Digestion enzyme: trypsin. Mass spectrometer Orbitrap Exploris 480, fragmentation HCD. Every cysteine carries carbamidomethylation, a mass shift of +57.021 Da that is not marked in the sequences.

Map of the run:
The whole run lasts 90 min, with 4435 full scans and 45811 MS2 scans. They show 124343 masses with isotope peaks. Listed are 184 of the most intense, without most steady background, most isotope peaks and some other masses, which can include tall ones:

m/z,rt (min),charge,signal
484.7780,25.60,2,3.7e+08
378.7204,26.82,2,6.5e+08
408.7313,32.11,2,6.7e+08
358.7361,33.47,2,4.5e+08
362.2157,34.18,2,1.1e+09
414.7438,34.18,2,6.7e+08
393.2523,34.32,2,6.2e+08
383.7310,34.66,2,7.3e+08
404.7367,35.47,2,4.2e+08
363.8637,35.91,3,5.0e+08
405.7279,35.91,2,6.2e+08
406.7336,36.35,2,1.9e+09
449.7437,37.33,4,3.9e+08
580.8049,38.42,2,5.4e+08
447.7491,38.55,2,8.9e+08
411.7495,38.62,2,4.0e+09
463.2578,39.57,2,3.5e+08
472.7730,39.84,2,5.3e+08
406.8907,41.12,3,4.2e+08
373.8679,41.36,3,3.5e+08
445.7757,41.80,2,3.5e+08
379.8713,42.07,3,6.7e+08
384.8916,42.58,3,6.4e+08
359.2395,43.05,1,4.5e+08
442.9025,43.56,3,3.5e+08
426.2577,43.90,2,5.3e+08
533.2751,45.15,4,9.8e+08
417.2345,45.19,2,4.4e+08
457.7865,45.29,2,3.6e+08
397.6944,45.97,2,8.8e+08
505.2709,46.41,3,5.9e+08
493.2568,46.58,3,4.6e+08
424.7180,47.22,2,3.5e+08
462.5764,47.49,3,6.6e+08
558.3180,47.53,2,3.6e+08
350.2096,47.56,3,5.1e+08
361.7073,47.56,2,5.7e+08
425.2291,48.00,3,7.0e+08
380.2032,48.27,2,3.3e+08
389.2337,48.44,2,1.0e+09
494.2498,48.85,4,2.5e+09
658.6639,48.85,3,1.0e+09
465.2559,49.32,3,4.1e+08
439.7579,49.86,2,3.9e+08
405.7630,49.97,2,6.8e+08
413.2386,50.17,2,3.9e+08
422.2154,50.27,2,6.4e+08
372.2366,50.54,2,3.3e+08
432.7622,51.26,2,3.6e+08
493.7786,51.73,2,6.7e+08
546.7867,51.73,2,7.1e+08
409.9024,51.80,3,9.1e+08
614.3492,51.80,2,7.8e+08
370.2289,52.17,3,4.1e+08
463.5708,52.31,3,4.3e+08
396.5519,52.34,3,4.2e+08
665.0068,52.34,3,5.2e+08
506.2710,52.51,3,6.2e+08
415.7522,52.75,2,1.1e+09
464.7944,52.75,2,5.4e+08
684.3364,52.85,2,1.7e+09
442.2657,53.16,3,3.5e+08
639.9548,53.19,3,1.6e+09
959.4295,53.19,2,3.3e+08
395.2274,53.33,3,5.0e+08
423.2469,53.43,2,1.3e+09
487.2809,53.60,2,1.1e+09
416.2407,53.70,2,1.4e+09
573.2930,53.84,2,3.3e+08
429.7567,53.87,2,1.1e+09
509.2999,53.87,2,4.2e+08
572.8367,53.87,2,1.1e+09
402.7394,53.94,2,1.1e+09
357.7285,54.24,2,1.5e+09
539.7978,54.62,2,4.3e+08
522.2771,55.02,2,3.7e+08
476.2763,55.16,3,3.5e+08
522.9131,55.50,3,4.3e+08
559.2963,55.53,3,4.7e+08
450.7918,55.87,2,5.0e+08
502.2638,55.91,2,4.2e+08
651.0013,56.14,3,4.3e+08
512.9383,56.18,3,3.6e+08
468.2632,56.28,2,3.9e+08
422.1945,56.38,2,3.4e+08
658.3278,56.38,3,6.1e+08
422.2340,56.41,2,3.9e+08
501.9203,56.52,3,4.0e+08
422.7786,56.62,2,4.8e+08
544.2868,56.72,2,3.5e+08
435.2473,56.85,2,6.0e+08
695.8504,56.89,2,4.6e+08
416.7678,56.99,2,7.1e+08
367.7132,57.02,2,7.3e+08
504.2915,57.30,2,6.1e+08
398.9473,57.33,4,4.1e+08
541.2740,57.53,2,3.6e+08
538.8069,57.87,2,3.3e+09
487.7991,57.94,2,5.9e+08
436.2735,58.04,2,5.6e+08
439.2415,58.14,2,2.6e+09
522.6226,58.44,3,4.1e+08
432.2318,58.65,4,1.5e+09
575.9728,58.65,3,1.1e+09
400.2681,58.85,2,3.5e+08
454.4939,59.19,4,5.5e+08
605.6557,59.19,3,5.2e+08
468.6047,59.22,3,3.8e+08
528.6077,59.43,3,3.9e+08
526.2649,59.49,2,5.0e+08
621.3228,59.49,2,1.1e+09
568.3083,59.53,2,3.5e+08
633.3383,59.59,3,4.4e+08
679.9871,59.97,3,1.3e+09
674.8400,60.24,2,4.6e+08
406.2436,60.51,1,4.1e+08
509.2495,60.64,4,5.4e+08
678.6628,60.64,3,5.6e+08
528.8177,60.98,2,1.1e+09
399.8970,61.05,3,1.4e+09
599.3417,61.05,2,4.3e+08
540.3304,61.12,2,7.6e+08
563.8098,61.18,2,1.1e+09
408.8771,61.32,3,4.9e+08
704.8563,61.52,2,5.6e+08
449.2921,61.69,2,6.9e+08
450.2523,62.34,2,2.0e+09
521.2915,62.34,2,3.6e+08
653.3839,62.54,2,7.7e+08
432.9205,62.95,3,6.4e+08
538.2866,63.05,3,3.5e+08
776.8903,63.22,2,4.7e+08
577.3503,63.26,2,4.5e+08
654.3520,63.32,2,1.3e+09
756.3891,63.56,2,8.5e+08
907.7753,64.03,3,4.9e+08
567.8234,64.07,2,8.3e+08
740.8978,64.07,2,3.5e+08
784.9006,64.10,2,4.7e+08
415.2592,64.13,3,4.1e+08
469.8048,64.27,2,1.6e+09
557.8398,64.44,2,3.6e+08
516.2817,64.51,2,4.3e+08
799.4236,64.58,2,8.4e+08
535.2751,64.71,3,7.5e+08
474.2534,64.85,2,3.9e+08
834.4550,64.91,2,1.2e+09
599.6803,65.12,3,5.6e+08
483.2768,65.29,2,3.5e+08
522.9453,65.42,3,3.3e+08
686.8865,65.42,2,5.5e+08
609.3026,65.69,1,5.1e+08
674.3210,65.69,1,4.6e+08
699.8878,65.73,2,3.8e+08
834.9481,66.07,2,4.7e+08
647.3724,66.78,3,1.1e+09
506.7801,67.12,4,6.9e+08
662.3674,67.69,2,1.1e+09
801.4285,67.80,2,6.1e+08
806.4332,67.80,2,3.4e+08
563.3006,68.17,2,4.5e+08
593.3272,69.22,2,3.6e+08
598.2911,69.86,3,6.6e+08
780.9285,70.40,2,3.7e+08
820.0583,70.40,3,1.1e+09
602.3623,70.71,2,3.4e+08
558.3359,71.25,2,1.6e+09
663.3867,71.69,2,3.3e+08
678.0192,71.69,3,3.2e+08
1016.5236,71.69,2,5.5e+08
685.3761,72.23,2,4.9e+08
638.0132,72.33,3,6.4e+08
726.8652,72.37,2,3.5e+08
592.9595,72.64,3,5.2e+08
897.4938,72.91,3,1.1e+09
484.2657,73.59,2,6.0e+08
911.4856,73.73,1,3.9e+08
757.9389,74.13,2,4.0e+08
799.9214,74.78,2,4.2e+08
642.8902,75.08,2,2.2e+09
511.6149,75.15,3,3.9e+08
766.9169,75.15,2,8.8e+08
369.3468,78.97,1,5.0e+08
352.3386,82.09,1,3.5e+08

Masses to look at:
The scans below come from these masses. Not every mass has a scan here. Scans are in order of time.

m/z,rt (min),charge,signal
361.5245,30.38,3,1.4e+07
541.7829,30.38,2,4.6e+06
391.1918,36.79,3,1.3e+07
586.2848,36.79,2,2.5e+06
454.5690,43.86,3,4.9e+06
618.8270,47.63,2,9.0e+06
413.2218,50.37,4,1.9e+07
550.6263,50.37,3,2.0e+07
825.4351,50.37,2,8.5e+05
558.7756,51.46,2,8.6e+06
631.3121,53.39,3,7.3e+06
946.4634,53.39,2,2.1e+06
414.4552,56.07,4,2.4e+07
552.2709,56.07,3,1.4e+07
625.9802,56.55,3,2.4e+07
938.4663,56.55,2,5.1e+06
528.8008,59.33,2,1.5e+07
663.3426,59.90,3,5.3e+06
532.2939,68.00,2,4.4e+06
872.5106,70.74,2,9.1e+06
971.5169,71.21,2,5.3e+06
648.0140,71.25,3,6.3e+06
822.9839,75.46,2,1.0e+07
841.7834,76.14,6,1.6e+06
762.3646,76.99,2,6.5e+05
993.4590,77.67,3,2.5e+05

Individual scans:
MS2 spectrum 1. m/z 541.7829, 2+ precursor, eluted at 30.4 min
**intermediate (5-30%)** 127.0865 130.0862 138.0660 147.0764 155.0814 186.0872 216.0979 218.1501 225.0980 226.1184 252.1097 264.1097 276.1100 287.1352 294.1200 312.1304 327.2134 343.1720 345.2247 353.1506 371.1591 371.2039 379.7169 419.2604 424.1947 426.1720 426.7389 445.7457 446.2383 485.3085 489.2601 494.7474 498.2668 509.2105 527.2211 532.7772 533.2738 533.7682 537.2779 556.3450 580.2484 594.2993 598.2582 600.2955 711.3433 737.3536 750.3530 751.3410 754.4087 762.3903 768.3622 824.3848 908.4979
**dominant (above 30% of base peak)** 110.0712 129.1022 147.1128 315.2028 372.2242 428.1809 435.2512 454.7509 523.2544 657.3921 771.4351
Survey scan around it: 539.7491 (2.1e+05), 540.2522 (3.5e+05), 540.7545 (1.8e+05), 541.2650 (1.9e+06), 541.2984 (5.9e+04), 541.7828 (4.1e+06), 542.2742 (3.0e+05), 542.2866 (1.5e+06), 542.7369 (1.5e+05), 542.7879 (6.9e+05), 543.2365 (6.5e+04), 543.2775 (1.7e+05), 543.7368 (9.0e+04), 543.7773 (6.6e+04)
Possible sequences:
  SSHNTAIGPAK | high, 99%
Fragment ions: {"immonium H": 110.0712, "internal-GP-CO": 127.0865, "y1-H2O": 129.1022, "y1-NH3": 130.0862, "a2": 147.0764, "y1": 147.1128, "internal-GP": 155.0814, "internal-NT": 216.0979, "y2": 218.1501, "internal-SH": 225.0980, "internal-GPA": 226.1184, "internal-HN": 252.1097, "internal-NTA": 287.1352, "b3-H2O": 294.1200, "b3": 312.1304, "y3": 315.2028, "y4": 372.2242, "internal-HNTA": 424.1947, "b4": 426.1720, "y9-H2O(2+)": 445.7457, "y9-NH3(2+)": 446.2383, "y9(2+)": 454.7509, "y5": 485.3085, "y10-H2O(2+)": 489.2601, "y10(2+)": 498.2668, "b5-H2O": 509.2105, "b5": 527.2211, "p-H2O(2+)": 532.7772, "p-NH3(2+)": 533.2738, "y6": 556.3450, "b6-H2O": 580.2484, "b6": 598.2582, "y7": 657.3921, "b7": 711.3433, "b8-H2O": 750.3530, "b8-NH3": 751.3410, "y8-NH3": 754.4087, "b8": 768.3622, "y8": 771.4351, "y9": 908.4979}

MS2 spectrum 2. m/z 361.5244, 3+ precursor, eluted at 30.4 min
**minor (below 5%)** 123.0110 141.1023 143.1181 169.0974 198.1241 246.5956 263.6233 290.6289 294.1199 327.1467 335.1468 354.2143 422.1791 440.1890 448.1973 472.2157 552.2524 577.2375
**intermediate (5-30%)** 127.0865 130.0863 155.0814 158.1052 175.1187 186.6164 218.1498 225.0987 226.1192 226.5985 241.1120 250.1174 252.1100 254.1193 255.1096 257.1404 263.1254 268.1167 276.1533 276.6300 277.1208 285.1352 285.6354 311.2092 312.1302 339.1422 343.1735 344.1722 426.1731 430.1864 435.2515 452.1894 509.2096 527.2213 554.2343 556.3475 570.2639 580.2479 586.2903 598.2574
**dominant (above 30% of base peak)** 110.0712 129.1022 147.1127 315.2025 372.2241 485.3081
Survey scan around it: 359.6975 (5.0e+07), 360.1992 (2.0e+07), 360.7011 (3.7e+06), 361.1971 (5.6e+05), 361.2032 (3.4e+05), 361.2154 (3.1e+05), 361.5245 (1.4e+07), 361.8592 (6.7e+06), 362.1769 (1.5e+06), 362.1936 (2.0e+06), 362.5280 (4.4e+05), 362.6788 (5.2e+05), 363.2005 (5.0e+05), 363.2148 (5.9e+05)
The same neutral mass as scan 1, in a different charge state and at about the same time. Recurring here: scan 1's b5, b6, y1, y2, y3, y4, y5 and y6.
Possible sequences:
  SSHNTAIGPAK | high, 99%
Fragment ions: {"immonium H": 110.0712, "internal-GP-CO": 127.0865, "y1-H2O": 129.1022, "y1-NH3": 130.0863, "internal-PA-CO": 141.1023, "y1": 147.1127, "internal-GP": 155.0814, "y3(2+)": 158.1052, "internal-PA": 169.0974, "y4(2+)": 186.6164, "y2": 218.1498, "internal-SH": 225.0987, "internal-GPA": 226.1192, "internal-HN": 252.1100, "b5-H2O(2+)": 255.1096, "b6-H2O(2+)": 290.6289, "b3-H2O": 294.1199, "b3": 312.1302, "y3": 315.2025, "internal-SHN": 339.1422, "y4-H2O": 354.2143, "y4": 372.2241, "b4": 426.1731, "internal-SHNT": 440.1890, "y5": 485.3081, "b5-H2O": 509.2096, "b5": 527.2213, "y6": 556.3475, "a6": 570.2639, "b6-H2O": 580.2479, "b6": 598.2574}

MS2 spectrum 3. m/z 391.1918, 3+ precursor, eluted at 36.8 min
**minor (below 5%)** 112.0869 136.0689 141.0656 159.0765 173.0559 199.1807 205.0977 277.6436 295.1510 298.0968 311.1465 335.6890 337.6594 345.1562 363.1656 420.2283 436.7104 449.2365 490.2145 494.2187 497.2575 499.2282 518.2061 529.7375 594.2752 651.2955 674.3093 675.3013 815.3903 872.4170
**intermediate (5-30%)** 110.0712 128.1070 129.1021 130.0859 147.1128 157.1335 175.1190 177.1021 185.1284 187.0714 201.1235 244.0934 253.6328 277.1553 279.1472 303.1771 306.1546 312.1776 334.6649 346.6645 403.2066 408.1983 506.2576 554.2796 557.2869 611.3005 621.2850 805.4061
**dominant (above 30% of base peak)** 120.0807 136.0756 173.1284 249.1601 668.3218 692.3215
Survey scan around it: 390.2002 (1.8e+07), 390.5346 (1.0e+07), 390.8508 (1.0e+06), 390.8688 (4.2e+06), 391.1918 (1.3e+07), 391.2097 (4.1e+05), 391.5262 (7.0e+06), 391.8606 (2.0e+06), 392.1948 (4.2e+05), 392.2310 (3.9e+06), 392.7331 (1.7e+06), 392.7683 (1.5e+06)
Possible sequences:
  IADGFGGGGHQR | high, 99%
Fragment ions: {"immonium H": 110.0712, "immonium R-NH3": 112.0869, "immonium F": 120.0807, "a2": 157.1335, "y1": 175.1190, "b2": 185.1284, "internal-ADG": 244.0934, "y5(2+)": 277.6436, "y2": 303.1771, "y6(2+)": 306.1546, "y7(2+)": 334.6649, "y8(2+)": 408.1983, "y9(2+)": 436.7104, "y10(2+)": 494.2187, "y4": 497.2575, "b11(2+)": 499.2282, "y11(2+)": 529.7375, "y5": 554.2796, "y6-NH3": 594.2752, "y6": 611.3005, "y7-NH3": 651.2955, "y7": 668.3218, "y8": 815.3903, "y9": 872.4170}

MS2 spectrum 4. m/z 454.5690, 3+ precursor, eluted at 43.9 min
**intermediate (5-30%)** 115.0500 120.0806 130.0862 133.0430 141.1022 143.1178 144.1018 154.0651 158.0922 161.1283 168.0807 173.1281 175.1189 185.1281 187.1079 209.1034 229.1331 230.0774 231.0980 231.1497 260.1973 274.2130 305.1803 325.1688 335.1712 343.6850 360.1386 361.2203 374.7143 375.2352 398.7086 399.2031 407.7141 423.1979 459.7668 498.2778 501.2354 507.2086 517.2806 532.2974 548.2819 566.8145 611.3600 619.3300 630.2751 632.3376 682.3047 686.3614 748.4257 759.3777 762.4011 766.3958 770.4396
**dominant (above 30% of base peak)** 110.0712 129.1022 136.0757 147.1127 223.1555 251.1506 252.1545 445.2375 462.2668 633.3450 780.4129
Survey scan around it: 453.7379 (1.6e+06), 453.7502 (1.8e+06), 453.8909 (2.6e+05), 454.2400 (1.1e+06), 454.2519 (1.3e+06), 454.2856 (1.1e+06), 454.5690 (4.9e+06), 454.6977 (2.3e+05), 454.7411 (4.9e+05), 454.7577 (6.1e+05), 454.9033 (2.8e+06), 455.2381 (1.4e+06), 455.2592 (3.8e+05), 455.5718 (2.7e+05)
Possible sequences:
  GGDVDGIHIHSVR | high, 99%
Fragment ions: {"immonium H": 110.0712, "b2": 115.0500, "y1-NH3": 158.0922, "y1": 175.1189, "b3": 230.0774, "y3": 361.2203, "y6(2+)": 374.7143, "internal-DGIH": 423.1979, "y8(2+)": 459.7668, "y4": 498.2778, "y9(2+)": 517.2806, "y10(2+)": 566.8145, "y5": 611.3600, "y6": 748.4257}

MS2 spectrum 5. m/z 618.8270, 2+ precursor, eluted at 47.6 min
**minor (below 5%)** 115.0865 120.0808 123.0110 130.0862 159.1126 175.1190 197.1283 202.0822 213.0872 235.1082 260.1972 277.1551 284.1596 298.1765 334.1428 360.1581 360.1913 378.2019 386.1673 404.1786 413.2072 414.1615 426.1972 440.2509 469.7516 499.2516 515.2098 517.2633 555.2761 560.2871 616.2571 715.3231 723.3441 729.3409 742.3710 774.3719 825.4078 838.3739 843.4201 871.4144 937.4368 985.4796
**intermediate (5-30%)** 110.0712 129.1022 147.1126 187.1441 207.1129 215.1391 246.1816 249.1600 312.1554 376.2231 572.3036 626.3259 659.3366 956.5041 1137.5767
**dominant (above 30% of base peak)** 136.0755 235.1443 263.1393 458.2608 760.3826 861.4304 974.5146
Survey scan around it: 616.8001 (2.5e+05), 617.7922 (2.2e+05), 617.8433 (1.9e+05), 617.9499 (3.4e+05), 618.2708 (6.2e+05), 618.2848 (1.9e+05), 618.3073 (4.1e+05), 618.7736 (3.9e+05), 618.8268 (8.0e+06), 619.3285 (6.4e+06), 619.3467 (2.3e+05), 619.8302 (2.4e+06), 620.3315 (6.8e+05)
Possible sequences:
  VYLTTSNPDVK | high, 99%
Fragment ions: {"y1-H2O": 129.1022, "y1-NH3": 130.0862, "immonium Y": 136.0755, "y1": 147.1126, "internal-LT-CO": 187.1441, "internal-LT-H2O": 197.1283, "internal-SN": 202.0822, "internal-PD": 213.0872, "internal-LT": 215.1391, "a2": 235.1443, "y2": 246.1816, "internal-YL-CO": 249.1600, "b2": 263.1393, "internal-YL": 277.1551, "internal-PDV": 312.1554, "internal-YLT-H2O": 360.1913, "b3": 376.2231, "internal-YLT": 378.2019, "internal-TTSN": 404.1786, "internal-SNPD": 414.1615, "internal-NPDV": 426.1972, "y4-H2O": 440.2509, "y4": 458.2608, "y5-NH3": 555.2761, "y10-H2O(2+)": 560.2871, "y5": 572.3036, "y6": 659.3366, "y7-H2O": 742.3710, "y7": 760.3826, "y8-H2O": 843.4201, "y8": 861.4304, "y9-H2O": 956.5041, "y9": 974.5146, "y10": 1137.5767}

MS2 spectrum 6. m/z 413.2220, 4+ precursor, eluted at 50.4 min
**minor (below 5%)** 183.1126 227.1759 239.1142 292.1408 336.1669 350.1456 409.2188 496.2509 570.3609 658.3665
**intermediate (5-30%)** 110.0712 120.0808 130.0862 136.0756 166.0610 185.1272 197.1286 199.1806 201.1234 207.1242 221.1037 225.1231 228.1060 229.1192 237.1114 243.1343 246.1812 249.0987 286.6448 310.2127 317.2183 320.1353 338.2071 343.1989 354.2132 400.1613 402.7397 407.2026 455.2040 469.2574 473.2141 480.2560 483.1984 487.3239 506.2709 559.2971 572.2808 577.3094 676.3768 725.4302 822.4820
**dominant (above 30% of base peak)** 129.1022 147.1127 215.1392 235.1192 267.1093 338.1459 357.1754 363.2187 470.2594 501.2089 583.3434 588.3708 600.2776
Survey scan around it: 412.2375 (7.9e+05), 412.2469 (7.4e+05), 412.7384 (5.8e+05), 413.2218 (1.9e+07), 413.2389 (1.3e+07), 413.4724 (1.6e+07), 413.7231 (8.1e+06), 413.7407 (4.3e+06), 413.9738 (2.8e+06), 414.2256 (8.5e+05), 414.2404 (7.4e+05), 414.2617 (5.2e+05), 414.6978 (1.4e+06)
Possible sequences:
  EHAYVLDPHTAVAVK | high, 99%
Fragment ions: {"immonium H": 110.0712, "y1-H2O": 129.1022, "y1-NH3": 130.0862, "immonium Y": 136.0756, "y1": 147.1127, "internal-LD-CO": 201.1234, "internal-PH-CO": 207.1242, "internal-LD": 229.1192, "internal-PH": 235.1192, "a2": 239.1142, "y2": 246.1812, "b2-H2O": 249.0987, "b2": 267.1093, "y3": 317.2183, "b3-H2O": 320.1353, "internal-PHT": 336.1669, "b3": 338.1459, "internal-TAVA": 343.1989, "internal-DPH": 350.1456, "y7-H2O(2+)": 354.2132, "y7(2+)": 363.2187, "y8-H2O(2+)": 402.7397, "internal-PHTA": 407.2026, "internal-HTAV": 409.2188, "y9(2+)": 469.2574, "a4": 473.2141, "b4-H2O": 483.1984, "y5": 487.3239, "b4": 501.2089, "internal-PHTAV": 506.2709, "y6-H2O": 570.3609, "a5": 572.2808, "internal-PHTAVA": 577.3094, "y6": 588.3708, "b5": 600.2776, "y7": 725.4302, "y8": 822.4820}

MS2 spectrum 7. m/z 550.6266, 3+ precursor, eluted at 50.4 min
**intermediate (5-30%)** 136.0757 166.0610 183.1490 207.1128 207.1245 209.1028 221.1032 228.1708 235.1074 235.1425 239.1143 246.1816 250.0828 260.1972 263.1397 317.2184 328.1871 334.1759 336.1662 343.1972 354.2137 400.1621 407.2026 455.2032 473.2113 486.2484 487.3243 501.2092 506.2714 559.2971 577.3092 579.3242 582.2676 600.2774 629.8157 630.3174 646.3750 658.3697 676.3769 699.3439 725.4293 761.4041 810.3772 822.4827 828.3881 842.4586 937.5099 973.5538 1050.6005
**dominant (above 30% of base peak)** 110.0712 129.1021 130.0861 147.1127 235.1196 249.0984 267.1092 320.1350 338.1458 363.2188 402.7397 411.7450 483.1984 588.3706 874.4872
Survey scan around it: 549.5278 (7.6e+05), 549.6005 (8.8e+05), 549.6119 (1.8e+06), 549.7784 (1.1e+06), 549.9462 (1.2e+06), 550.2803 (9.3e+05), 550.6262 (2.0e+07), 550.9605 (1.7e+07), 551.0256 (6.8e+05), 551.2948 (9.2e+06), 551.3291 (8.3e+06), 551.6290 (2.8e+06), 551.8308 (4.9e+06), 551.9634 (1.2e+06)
Same neutral mass as scan 6, in a different charge state and at about the same time. Shared peaks include scan 6's y1, y2, y3, y5, y6, y7, y7(2+) and y8.
Possible sequences:
  EHAYVLDPHTAVAVK | high, 99%
Fragment ions: {"immonium H": 110.0712, "y1-H2O": 129.1021, "y1-NH3": 130.0861, "immonium Y": 136.0757, "y1": 147.1127, "internal-AY-CO": 207.1128, "internal-PH-CO": 207.1245, "internal-HA": 209.1028, "y2-H2O": 228.1708, "internal-AY": 235.1074, "internal-PH": 235.1196, "internal-YV-CO": 235.1425, "a2": 239.1143, "y2": 246.1816, "b2-H2O": 249.0984, "internal-YV": 263.1397, "b2": 267.1092, "y3": 317.2184, "b3-H2O": 320.1350, "internal-VLD": 328.1871, "internal-AYV": 334.1759, "internal-PHT": 336.1662, "b3": 338.1458, "internal-TAVA": 343.1972, "y7-H2O(2+)": 354.2137, "y7(2+)": 363.2188, "y8-H2O(2+)": 402.7397, "internal-PHTA": 407.2026, "y8(2+)": 411.7450, "a4": 473.2113, "b4-H2O": 483.1984, "y5": 487.3243, "b4": 501.2092, "internal-PHTAV": 506.2714, "internal-PHTAVA": 577.3092, "y6": 588.3706, "b5": 600.2774, "y7": 725.4293, "b7-H2O": 810.3772, "y8": 822.4827, "b7": 828.3881, "y9": 937.5099, "y10": 1050.6005}

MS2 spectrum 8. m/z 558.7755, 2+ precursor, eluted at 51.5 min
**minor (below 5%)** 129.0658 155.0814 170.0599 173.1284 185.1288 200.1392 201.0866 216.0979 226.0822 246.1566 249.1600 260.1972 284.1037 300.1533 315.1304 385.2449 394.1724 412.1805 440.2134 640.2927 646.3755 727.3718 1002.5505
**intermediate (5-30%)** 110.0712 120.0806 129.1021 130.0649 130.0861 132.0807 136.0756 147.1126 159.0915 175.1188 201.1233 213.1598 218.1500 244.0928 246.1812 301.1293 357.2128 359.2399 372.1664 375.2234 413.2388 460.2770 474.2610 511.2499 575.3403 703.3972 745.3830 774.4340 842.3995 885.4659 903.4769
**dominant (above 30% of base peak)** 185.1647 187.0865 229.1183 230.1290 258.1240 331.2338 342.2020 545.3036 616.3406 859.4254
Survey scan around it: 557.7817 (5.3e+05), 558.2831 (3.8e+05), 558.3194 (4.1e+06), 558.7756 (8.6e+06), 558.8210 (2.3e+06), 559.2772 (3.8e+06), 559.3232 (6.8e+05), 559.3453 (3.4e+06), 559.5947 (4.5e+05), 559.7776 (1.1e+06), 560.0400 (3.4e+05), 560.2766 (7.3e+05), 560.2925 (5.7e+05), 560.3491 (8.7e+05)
Possible sequences:
  AWNEAADLAR | high, 99%
Fragment ions: {"immonium W": 159.0915, "y1": 175.1188, "a2": 230.1290, "y2": 246.1566, "b2": 258.1240, "internal-ADL": 300.1533, "internal-NEA": 315.1304, "y3": 359.2399, "b3": 372.1664, "y5": 545.3036, "y6": 616.3406, "y7-H2O": 727.3718, "y7": 745.3830, "y8-NH3": 842.3995, "y8": 859.4254}
Likely interfering peptide: LVEAGATVEVK (2+, m/z 558.32): y1 147.1126, b2 213.1598, y2 246.1812, b3 342.2020, y3 375.2234, b4 413.2388, y5 575.3403, y6 646.3755, y7 703.3972, y8 774.4340, y9 903.4769, y10 1002.5505

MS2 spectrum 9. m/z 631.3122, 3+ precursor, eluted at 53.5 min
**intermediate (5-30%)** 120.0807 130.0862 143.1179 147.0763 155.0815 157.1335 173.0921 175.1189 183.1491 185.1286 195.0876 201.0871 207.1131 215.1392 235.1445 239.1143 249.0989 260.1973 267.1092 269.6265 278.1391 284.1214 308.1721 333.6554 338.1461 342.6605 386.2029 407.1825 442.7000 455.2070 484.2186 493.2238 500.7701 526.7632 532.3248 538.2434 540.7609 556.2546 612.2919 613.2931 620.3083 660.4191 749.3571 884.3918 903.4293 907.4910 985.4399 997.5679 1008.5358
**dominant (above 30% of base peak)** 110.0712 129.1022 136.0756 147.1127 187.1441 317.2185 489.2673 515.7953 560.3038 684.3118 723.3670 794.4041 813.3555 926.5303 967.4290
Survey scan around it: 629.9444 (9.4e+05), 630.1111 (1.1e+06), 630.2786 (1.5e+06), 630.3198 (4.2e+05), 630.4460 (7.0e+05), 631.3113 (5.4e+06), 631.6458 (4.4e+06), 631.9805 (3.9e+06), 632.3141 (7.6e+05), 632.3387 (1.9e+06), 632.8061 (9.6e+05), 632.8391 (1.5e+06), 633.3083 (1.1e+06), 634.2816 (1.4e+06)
Possible sequences:
  HGLM(+15.99)TQEATLAYAGDGLK | high, 99%
Fragment ions: {"immonium H": 110.0712, "y1-H2O": 129.1022, "y1-NH3": 130.0862, "immonium Y": 136.0756, "y1": 147.1127, "internal-AT-H2O": 155.0815, "internal-LA-CO": 157.1335, "internal-AT": 173.0921, "internal-LA": 185.1286, "internal-TL-CO": 187.1441, "b2": 195.0876, "internal-EA": 201.0871, "internal-TL": 215.1392, "y2": 260.1973, "b5-H2O(2+)": 269.6265, "b3": 308.1721, "y3": 317.2185, "b6-H2O(2+)": 333.6554, "b6(2+)": 342.6605, "b7(2+)": 407.1825, "b8(2+)": 442.7000, "b4": 455.2070, "b9-H2O(2+)": 484.2186, "y5": 489.2673, "b9(2+)": 493.2238, "b5-H2O": 538.2434, "b10-H2O(2+)": 540.7609, "b5": 556.2546, "y6": 560.3038, "b6": 684.3118, "y7": 723.3670, "b7-CH4SO": 749.3571, "y8": 794.4041, "b7": 813.3555, "b8": 884.3918, "y9": 907.4910, "b9-H2O": 967.4290, "b9": 985.4399, "y10": 1008.5358}

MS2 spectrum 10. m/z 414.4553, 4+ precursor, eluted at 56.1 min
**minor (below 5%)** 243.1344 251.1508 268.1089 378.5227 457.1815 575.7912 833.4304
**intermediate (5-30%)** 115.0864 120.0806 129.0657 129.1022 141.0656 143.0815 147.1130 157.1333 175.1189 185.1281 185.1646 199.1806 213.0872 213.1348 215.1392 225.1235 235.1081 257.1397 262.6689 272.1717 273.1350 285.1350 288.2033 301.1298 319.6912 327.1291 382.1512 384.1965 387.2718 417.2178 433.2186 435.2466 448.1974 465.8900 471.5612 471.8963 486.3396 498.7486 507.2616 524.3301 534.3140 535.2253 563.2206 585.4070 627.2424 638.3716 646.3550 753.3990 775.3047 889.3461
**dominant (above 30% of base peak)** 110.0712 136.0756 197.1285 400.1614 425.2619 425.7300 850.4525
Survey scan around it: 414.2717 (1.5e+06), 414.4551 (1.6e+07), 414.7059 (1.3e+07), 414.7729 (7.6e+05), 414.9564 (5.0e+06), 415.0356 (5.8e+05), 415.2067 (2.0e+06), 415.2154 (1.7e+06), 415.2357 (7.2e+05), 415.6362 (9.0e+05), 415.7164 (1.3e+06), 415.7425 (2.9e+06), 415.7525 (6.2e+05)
Possible sequences:
  ELDFHYPDNVHLR | high, 99%
Fragment ions: {"immonium H": 110.0712, "immonium F": 120.0806, "immonium Y": 136.0756, "y1": 175.1189, "internal-PD": 213.0872, "y3(2+)": 213.1348, "a2": 215.1392, "b2-H2O": 225.1235, "b2": 243.1344, "internal-HL": 251.1508, "internal-FH-CO": 257.1397, "y4(2+)": 262.6689, "internal-HY-CO": 273.1350, "internal-FH": 285.1350, "y2": 288.2033, "internal-HY": 301.1298, "y5(2+)": 319.6912, "internal-PDN": 327.1291, "y9(3+)": 384.1965, "internal-DFH": 400.1614, "y7-NH3(2+)": 417.2178, "y3": 425.2619, "y7(2+)": 425.7300, "y10(3+)": 433.2186, "internal-FHY": 448.1974, "y11(3+)": 471.5612, "y11(3+) 13C": 471.8963, "y8-NH3(2+)": 498.7486, "y8(2+)": 507.2616, "y4": 524.3301, "internal-DFHY": 563.2206, "y9(2+)": 575.7912, "y5": 638.3716, "y6": 753.3990, "y7-NH3": 833.4304, "y7": 850.4525}

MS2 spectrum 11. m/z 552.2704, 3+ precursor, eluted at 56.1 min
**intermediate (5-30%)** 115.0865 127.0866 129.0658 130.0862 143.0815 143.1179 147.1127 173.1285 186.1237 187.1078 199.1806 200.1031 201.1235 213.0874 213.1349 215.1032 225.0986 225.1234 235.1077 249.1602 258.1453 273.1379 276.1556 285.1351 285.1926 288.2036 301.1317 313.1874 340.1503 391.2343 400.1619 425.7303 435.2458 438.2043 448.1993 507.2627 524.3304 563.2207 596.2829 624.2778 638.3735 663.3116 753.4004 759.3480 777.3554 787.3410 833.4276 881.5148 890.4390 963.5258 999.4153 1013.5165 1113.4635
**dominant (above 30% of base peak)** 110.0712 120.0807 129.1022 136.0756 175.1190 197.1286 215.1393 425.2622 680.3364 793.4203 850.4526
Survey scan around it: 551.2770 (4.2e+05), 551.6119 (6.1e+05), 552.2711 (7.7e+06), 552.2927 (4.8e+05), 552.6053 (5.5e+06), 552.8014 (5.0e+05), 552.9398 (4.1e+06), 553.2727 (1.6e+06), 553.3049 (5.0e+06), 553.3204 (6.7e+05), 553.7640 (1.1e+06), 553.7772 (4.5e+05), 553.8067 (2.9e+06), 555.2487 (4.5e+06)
Same neutral mass as scan 10, in a different charge state and at about the same time. Shared peaks include that scan's y3, y3(2+), y4, y5, y6, y7, y7(2+) and y8(2+).
Possible sequences:
  ELDFHYPDNVHLR | high, 99%
Fragment ions: {"immonium H": 110.0712, "immonium F": 120.0807, "immonium Y": 136.0756, "y1": 175.1190, "internal-PD": 213.0874, "y3(2+)": 213.1349, "a2": 215.1393, "b2-H2O": 225.1234, "internal-FH": 285.1351, "y2": 288.2036, "internal-HY": 301.1317, "b3-H2O": 340.1503, "internal-DFH": 400.1619, "y3": 425.2622, "y7(2+)": 425.7303, "internal-FHY": 448.1993, "y8(2+)": 507.2627, "y4": 524.3304, "b5-H2O": 624.2778, "y5": 638.3735, "y6": 753.4004, "b6-H2O": 787.3410, "y7-NH3": 833.4276, "y7": 850.4526, "b8-H2O": 999.4153, "y8": 1013.5165, "b9-H2O": 1113.4635}

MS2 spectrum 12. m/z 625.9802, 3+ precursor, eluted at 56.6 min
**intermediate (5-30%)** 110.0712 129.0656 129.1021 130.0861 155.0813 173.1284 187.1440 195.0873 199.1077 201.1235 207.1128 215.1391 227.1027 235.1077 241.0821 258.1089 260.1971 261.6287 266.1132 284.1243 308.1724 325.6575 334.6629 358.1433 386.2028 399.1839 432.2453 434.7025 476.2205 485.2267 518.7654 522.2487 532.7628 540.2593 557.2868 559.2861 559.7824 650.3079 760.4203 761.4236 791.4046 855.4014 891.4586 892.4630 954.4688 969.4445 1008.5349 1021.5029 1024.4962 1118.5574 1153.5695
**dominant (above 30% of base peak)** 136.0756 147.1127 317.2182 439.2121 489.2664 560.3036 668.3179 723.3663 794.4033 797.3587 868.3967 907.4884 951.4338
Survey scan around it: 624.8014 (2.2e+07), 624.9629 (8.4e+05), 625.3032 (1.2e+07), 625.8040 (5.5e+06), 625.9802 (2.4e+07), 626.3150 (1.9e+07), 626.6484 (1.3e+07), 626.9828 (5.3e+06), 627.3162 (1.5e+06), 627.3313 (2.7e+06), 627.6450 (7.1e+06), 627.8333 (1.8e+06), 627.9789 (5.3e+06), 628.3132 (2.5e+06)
Compared with scan 9, the neutral mass is about 16.00 Da lighter. The peaks in common include scan 9's y2, y3, y5, y6, y7, y8, y9 and y10. Shifted by that mass, divided by the ion's charge: scan 9's b4 to 439.2121, b5 to 540.2593, b6 to 668.3179, b6(2+) to 334.6629, b7 to 797.3587.
Possible sequences:
  HGLMTQEATLAYAGDGLK | high, 99%
Fragment ions: {"immonium H": 110.0712, "internal-AG": 129.0656, "y1-H2O": 129.1021, "y1-NH3": 130.0861, "immonium Y": 136.0756, "y1": 147.1127, "internal-TL-CO": 187.1440, "b2": 195.0873, "internal-AY-CO": 207.1128, "internal-TL": 215.1391, "internal-AY": 235.1077, "internal-QE": 258.1089, "y2": 260.1971, "b5-H2O(2+)": 261.6287, "b3": 308.1724, "y3": 317.2182, "b6-H2O(2+)": 325.6575, "b6(2+)": 334.6629, "b7(2+)": 399.1839, "y4": 432.2453, "b8(2+)": 434.7025, "b4": 439.2121, "b9-H2O(2+)": 476.2205, "b9(2+)": 485.2267, "y5": 489.2664, "b5-H2O": 522.2487, "b10-H2O(2+)": 532.7628, "b5": 540.2593, "y6": 560.3036, "b6-H2O": 650.3079, "b6": 668.3179, "y7": 723.3663, "y8": 794.4033, "b7": 797.3587, "b8": 868.3967, "y9": 907.4884, "b9-H2O": 951.4338, "b9": 969.4445, "y10": 1008.5349, "b11": 1153.5695}

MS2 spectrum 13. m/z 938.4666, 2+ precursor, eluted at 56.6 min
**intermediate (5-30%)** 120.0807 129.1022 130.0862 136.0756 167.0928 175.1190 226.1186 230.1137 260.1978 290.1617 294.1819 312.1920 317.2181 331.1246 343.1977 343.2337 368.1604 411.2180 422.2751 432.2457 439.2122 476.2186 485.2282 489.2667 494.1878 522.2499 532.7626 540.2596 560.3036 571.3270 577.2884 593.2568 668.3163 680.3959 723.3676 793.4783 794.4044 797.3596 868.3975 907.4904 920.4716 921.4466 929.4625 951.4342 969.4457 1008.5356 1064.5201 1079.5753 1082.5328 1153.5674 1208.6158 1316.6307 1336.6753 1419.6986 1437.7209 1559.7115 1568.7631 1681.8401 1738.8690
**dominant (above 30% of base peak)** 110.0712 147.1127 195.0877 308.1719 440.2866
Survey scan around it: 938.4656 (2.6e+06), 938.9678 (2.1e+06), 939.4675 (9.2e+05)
The same neutral mass as scan 12, at another charge and at about the same time. Recurring here: that scan's y3, y4, y5, y6, y7, y8, y9 and y10.
Possible sequences:
  HGLMTQEATLAYAGDGLK | high, 99%
Fragment ions: {"immonium H": 110.0712, "y1-H2O": 129.1022, "y1-NH3": 130.0862, "immonium Y": 136.0756, "y1": 147.1127, "a2": 167.0928, "b2": 195.0877, "internal-TQ": 230.1137, "y2": 260.1978, "b3-H2O": 290.1617, "b3": 308.1719, "y3": 317.2181, "a4": 411.2180, "y4": 432.2457, "b4": 439.2122, "b9-H2O(2+)": 476.2186, "b9(2+)": 485.2282, "y5": 489.2667, "b5-H2O": 522.2499, "b10-H2O(2+)": 532.7626, "b5": 540.2596, "y6": 560.3036, "b11(2+)": 577.2884, "b6": 668.3163, "y7": 723.3676, "y8": 794.4044, "b7": 797.3596, "b8": 868.3975, "y9": 907.4904, "p-H2O(2+)": 929.4625, "b9-H2O": 951.4342, "b9": 969.4457, "y10": 1008.5356, "b10-H2O": 1064.5201, "y11": 1079.5753, "b10": 1082.5328, "b11": 1153.5674, "y12": 1208.6158, "b12": 1316.6307, "y13": 1336.6753, "y14": 1437.7209, "b15": 1559.7115, "y15": 1568.7631, "y16": 1681.8401, "y17": 1738.8690}

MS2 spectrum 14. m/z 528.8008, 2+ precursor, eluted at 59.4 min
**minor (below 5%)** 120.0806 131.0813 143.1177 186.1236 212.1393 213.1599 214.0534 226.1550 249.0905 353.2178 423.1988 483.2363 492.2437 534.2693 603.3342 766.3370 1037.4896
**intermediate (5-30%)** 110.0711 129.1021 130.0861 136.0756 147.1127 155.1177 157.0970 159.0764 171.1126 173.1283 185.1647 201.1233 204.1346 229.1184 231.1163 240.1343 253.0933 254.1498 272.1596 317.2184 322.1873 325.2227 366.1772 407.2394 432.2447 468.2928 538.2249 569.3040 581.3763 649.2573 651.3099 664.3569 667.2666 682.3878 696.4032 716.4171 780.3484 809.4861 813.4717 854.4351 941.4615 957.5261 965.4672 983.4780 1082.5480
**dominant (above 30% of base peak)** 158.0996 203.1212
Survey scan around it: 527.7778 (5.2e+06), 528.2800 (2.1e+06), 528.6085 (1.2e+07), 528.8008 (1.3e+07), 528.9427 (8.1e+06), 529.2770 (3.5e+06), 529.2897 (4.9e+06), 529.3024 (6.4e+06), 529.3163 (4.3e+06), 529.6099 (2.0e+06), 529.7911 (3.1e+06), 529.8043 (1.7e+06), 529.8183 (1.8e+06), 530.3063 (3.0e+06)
Possible sequences:
  VGSPLDEIVK | fairly high, 90%
Fragment ions: {"a2": 129.1021, "y1-NH3": 130.0861, "y1": 147.1127, "b2": 157.0970, "y7(2+)": 407.2394, "y5": 603.3342, "y6": 716.4171, "y7": 813.4717, "y9": 957.5261}
Likely interfering peptide: MVLGTVEGDLHDIGK (3+, m/z 528.61): y2 204.1346, b2 231.1163, y3 317.2184, y4 432.2447, y5 569.3040, y6 682.3878, y8 854.4351, y9 983.4780, y10 1082.5480

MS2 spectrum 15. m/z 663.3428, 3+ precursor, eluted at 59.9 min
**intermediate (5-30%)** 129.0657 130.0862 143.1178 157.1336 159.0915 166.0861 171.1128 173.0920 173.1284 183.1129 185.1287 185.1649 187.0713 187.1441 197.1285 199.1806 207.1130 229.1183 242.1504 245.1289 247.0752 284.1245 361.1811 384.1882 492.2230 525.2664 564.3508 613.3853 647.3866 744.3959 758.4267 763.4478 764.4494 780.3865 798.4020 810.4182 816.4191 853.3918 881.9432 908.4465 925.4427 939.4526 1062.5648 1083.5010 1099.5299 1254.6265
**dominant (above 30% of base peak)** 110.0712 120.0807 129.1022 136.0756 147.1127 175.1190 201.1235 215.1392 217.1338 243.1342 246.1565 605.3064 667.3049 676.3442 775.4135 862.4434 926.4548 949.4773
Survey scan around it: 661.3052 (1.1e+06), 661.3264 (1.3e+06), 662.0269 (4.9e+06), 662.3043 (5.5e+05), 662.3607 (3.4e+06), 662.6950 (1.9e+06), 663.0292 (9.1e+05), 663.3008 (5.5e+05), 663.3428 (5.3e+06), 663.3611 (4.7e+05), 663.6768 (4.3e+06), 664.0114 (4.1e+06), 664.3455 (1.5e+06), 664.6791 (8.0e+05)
Possible sequences:
  EGSKPGELQISSVALMDAR | high, 99%
Fragment ions: {"y1": 175.1190, "b2": 187.0713, "y2": 246.1565, "internal-PGE": 284.1245, "y3": 361.1811, "b4-H2O": 384.1882, "y4": 492.2230, "internal-PGELQ": 525.2664, "y5": 605.3064, "b7-H2O": 667.3049, "y6": 676.3442, "y7": 775.4135, "b8-H2O": 780.3865, "b8": 798.4020, "y8": 862.4434, "b9-H2O": 908.4465, "b9": 926.4548, "y9": 949.4773, "y10": 1062.5648}

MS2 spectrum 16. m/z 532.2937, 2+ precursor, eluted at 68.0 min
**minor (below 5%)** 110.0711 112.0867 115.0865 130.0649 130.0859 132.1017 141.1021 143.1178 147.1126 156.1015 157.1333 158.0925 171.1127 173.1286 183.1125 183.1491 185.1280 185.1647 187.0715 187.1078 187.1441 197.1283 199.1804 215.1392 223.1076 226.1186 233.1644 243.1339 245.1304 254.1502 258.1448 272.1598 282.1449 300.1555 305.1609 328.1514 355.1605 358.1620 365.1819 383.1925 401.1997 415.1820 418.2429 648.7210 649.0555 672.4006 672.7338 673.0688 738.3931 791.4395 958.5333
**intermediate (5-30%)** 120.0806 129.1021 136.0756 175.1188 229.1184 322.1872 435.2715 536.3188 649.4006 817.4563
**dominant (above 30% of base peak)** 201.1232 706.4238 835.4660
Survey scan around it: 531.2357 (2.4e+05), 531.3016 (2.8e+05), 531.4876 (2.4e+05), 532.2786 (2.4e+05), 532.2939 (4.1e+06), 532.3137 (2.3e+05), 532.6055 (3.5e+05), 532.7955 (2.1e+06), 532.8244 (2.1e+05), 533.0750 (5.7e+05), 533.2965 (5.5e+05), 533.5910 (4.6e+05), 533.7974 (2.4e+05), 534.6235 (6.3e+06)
Possible sequences:
  DIEGLTIFR | high, 99%
Fragment ions: {"immonium R-NH3": 112.0867, "immonium F": 120.0806, "internal-GL-CO": 143.1178, "y1-NH3": 158.0925, "internal-GL": 171.1127, "y1": 175.1188, "internal-EG": 187.0715, "internal-LT-CO": 187.1441, "internal-LT-H2O": 197.1283, "a2": 201.1232, "internal-LT": 215.1392, "b2": 229.1184, "internal-IE": 243.1339, "internal-GLT-H2O": 254.1502, "internal-GLT": 272.1598, "internal-IEG-H2O": 282.1449, "internal-IEG": 300.1555, "y2-NH3": 305.1609, "y2": 322.1872, "b3": 358.1620, "internal-EGLT": 401.1997, "b4": 415.1820, "y3": 435.2715, "y4": 536.3188, "y5": 649.4006, "y6": 706.4238, "y7-H2O": 817.4563, "y7": 835.4660}

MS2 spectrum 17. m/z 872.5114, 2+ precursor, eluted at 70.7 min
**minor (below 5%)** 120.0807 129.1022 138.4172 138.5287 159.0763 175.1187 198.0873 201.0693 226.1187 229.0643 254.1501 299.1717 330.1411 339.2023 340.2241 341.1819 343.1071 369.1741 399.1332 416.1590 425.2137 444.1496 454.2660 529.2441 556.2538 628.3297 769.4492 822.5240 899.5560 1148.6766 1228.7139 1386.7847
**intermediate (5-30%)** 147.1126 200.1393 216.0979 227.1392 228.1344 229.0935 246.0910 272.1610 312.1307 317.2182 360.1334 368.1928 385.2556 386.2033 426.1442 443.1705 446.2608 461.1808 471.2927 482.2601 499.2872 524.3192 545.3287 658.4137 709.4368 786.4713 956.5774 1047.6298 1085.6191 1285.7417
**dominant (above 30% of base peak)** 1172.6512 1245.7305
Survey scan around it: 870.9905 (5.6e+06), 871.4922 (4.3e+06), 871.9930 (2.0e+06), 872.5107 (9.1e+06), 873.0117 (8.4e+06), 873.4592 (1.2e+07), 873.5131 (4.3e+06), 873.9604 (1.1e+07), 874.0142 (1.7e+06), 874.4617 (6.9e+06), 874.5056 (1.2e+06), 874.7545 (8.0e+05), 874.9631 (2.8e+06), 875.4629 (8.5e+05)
Possible sequences:
  SAINIPTPQLPGGIPIR | high, 99%
Fragment ions: {"b2": 159.0763, "y1": 175.1187, "internal-IN-CO": 200.1393, "internal-PQ": 226.1187, "internal-IN": 228.1344, "b3-H2O": 254.1501, "b3": 272.1610, "internal-AIN": 299.1717, "internal-PQL": 339.2023, "b4-H2O": 368.1928, "b4-NH3": 369.1741, "y3": 385.2556, "b4": 386.2033, "a5": 471.2927, "b5-NH3": 482.2601, "b5": 499.2872, "y10(2+)": 524.3192, "y7": 709.4368, "y8": 822.5240, "y10": 1047.6298, "y11": 1148.6766, "y12-NH3": 1228.7139, "y12": 1245.7305}

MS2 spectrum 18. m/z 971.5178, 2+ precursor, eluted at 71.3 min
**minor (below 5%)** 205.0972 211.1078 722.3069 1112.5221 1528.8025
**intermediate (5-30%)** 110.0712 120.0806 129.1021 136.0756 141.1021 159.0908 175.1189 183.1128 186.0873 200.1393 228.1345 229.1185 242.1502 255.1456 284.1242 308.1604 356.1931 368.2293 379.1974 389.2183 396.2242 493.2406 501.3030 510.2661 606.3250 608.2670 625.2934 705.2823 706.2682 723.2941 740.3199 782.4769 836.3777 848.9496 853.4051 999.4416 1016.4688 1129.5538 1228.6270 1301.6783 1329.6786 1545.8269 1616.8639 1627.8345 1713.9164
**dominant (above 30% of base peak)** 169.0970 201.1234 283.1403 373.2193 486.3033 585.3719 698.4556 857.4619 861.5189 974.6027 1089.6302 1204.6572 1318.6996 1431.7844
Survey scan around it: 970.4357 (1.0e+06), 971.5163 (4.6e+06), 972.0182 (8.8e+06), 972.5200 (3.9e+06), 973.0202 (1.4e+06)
Possible sequences:
  EVPANLNDDLYIVLPTR | high, 99%
Fragment ions: {"immonium Y": 136.0756, "internal-PA-CO": 141.1021, "internal-PA": 169.0970, "y1": 175.1189, "internal-AN": 186.0873, "internal-NL-CO": 200.1393, "a2": 201.1234, "b2-H2O": 211.1078, "internal-NL": 228.1345, "b2": 229.1185, "internal-PAN": 283.1403, "b3-H2O": 308.1604, "y3-NH3": 356.1931, "y3": 373.2193, "b4-H2O": 379.1974, "internal-PANL": 396.2242, "y4": 486.3033, "b5-H2O": 493.2406, "internal-PANLN": 510.2661, "y5": 585.3719, "b6-H2O": 606.3250, "internal-PANLND": 625.2934, "y6": 698.4556, "b8-NH3": 836.3777, "y15-NH3(2+)": 848.9496, "b8": 853.4051, "y15(2+)": 857.4619, "y7": 861.5189, "y8": 974.6027, "y9": 1089.6302, "y10": 1204.6572, "y11-NH3": 1301.6783, "y11": 1318.6996, "y12": 1431.7844, "y13-NH3": 1528.8025, "y13": 1545.8269, "y14": 1616.8639, "y15": 1713.9164}

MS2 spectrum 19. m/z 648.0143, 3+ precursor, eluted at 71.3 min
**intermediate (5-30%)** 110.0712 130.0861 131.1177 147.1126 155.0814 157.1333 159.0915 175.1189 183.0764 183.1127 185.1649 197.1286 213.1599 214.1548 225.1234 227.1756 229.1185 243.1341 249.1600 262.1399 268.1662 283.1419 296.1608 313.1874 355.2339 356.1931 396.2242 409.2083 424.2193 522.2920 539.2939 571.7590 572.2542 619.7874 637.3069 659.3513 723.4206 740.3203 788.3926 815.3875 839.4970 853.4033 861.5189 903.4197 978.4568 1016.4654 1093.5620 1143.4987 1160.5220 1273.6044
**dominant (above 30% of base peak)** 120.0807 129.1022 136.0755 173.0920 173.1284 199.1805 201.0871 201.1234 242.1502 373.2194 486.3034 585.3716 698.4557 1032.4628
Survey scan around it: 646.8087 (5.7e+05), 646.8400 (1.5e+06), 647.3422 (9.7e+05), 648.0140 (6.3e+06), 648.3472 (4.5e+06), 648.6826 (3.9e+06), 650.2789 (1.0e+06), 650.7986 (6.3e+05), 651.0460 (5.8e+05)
Same neutral mass as scan 18, in a different charge state and at about the same time. Shared peaks include scan 18's b2, b8, y1, y3, y4, y5, y6 and y7.
Possible sequences:
  EVPANLNDDLYIVLPTR | high, 99%
Fragment ions: {"immonium Y": 136.0755, "y1": 175.1189, "a2": 201.1234, "b2": 229.1185, "internal-VPA": 268.1662, "internal-PAN": 283.1419, "y3-NH3": 356.1931, "y3": 373.2194, "internal-PANL": 396.2242, "y4": 486.3034, "y5": 585.3716, "y6": 698.4557, "b8": 853.4033, "y7": 861.5189}
Likely interfering peptide: EALQLLLQEDEHLFDK (3+, m/z 647.67): y1 147.1126, b2 201.0871, y2 262.1399, y3 409.2083, y4 522.2920, y5 659.3513, y6 788.3926, y7 903.4197, y8 1032.4628, y9 1160.5220, y10 1273.6044

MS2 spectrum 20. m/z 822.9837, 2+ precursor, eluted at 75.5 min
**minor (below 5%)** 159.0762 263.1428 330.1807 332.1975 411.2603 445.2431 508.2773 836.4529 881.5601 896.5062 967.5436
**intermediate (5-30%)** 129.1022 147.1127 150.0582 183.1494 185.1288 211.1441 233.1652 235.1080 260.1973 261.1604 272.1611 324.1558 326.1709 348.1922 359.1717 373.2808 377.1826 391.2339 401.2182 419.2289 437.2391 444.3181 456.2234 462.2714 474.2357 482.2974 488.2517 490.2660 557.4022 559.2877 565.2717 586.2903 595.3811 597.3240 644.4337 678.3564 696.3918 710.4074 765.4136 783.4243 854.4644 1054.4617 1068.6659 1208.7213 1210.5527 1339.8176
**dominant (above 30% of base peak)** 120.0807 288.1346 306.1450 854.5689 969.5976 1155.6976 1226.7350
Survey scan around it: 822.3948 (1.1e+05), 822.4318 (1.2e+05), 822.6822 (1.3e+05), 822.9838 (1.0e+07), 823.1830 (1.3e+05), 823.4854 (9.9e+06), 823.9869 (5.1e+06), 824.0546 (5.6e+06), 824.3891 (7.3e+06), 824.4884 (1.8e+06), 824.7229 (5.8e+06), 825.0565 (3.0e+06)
Possible sequences:
  ASFIASVDPISLAILK | high, 99%
Fragment ions: {"immonium F": 120.0807, "y1-H2O": 129.1022, "y1": 147.1127, "b2": 159.0762, "internal-PI-CO": 183.1494, "internal-IA": 185.1288, "internal-PI": 211.1441, "internal-FI-CO": 233.1652, "internal-SF": 235.1080, "y2": 260.1973, "internal-FI": 261.1604, "internal-IAS": 272.1611, "b3-H2O": 288.1346, "b3": 306.1450, "internal-DPI": 326.1709, "internal-SFI-H2O": 330.1807, "internal-FIA": 332.1975, "internal-SFI": 348.1922, "y3": 373.2808, "a4": 391.2339, "b4-H2O": 401.2182, "internal-PISL": 411.2603, "b4": 419.2289, "y4": 444.3181, "a5": 462.2714, "internal-PISLA": 482.2974, "b5": 490.2660, "y5": 557.4022, "b6-H2O": 559.2877, "internal-PISLAI": 595.3811, "y6": 644.4337, "y8": 854.5689, "y9": 969.5976, "y10": 1068.6659, "y11": 1155.6976, "y12-H2O": 1208.7213, "y12": 1226.7350, "y13": 1339.8176}

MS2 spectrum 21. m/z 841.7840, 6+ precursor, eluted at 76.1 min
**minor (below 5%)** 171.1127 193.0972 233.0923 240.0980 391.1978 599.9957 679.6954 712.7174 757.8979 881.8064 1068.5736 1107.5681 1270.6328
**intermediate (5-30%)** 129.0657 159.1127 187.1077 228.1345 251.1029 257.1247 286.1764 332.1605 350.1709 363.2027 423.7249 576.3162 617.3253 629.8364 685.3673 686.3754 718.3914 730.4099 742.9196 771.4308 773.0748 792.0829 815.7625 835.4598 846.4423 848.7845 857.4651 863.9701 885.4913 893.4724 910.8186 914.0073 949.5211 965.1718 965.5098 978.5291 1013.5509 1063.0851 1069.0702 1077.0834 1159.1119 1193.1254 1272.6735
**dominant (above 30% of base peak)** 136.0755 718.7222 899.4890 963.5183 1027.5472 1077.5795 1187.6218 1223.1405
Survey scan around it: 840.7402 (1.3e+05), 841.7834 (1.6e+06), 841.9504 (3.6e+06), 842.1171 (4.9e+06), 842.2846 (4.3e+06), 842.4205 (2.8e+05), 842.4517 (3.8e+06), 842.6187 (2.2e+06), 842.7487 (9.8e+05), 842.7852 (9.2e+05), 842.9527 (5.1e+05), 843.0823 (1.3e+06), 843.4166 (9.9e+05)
Possible sequences: no peptide assigned

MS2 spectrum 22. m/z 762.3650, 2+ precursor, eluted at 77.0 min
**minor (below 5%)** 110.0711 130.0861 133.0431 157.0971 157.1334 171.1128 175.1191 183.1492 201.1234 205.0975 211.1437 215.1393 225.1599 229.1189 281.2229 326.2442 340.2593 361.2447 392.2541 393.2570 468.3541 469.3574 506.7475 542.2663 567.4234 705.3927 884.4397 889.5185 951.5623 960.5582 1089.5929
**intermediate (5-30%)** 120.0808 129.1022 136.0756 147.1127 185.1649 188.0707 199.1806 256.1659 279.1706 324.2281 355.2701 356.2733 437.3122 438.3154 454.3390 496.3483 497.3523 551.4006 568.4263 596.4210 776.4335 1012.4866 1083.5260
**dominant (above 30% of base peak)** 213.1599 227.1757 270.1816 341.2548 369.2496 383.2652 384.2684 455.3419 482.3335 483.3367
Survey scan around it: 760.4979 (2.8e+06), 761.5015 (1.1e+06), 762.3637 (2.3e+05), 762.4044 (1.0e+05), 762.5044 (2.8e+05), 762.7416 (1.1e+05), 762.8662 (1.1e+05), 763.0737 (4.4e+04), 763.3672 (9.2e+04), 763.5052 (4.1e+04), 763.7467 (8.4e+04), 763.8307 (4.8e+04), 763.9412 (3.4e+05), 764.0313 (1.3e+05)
Possible sequences:
  QEGLGGEVLCYIW | low, 60%
  anything else | low, 40%
Fragment ions: {"immonium C(cam)": 133.0431, "immonium Y": 136.0756, "y1": 205.0975, "b6": 542.2663}
Likely interfering peptide: SM(+15.99)TGHLLGAAGAIEAIACALTIK (3+, m/z 762.41): y1 147.1127, y3 361.2447, y6 705.3927, y7 776.4335, y8 889.5185, y9 960.5582, b11 1012.4866, b12 1083.5260, y10 1089.5929

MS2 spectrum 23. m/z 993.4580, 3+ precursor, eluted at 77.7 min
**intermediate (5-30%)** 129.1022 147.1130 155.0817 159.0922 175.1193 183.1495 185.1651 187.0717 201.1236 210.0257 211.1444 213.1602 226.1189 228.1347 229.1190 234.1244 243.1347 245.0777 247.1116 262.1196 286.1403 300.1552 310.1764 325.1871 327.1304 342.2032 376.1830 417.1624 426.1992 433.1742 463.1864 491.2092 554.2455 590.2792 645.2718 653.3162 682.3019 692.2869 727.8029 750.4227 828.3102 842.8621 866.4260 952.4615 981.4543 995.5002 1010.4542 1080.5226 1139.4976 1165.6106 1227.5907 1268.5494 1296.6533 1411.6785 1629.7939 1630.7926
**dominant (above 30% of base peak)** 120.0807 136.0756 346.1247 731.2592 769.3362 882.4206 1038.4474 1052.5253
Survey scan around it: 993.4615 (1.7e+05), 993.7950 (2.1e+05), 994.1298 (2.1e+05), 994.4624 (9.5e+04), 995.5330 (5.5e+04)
Possible sequences:
  DDDRNDPPITEDALDMLGILSQDEYK | high, 99%
Fragment ions: {"y1-H2O": 129.1022, "immonium Y": 136.0756, "y1": 147.1130, "internal-PI-CO": 183.1495, "internal-DA": 187.0717, "internal-LS": 201.1236, "internal-PI": 211.1444, "internal-LD": 229.1190, "internal-ED": 245.0777, "internal-DAL": 300.1552, "y2": 310.1764, "internal-NDP": 327.1304, "internal-TED": 346.1247, "internal-TEDA": 417.1624, "b8(2+)": 463.1864, "y4": 554.2455, "internal-PPITED": 653.3162, "y5": 682.3019, "b12(2+)": 692.2869, "b13(2+)": 727.8029, "b6": 731.2592, "y6": 769.3362, "b7": 828.3102, "y7": 882.4206, "y8": 995.5002, "a9": 1010.4542, "b9": 1038.4474, "y9": 1052.5253, "b10": 1139.4976, "y10": 1165.6106, "b11": 1268.5494, "y11": 1296.6533, "y12": 1411.6785}

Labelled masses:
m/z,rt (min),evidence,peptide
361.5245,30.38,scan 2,SSHNTAIGPAK
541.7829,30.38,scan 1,SSHNTAIGPAK
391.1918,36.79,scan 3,IADGFGGGGHQR
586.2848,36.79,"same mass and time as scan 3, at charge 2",IADGFGGGGHQR
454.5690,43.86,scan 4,GGDVDGIHIHSVR
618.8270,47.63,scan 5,VYLTTSNPDVK
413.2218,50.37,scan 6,EHAYVLDPHTAVAVK
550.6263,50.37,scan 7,EHAYVLDPHTAVAVK
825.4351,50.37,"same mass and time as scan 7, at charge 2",EHAYVLDPHTAVAVK
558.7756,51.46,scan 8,AWNEAADLAR
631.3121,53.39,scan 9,HGLM(+15.99)TQEATLAYAGDGLK
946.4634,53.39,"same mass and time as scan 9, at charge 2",HGLM(+15.99)TQEATLAYAGDGLK
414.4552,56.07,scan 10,ELDFHYPDNVHLR
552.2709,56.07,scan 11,ELDFHYPDNVHLR
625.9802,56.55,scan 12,HGLMTQEATLAYAGDGLK
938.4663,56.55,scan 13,HGLMTQEATLAYAGDGLK
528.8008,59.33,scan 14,VGSPLDEIVK
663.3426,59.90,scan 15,EGSKPGELQISSVALMDAR
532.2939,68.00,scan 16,DIEGLTIFR
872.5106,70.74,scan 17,SAINIPTPQLPGGIPIR
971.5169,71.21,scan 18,EVPANLNDDLYIVLPTR
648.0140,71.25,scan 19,EVPANLNDDLYIVLPTR
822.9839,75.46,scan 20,ASFIASVDPISLAILK
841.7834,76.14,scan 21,no label
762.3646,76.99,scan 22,QEGLGGEVLCYIW (uncertain)
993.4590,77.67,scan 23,DDDRNDPPITEDALDMLGILSQDEYK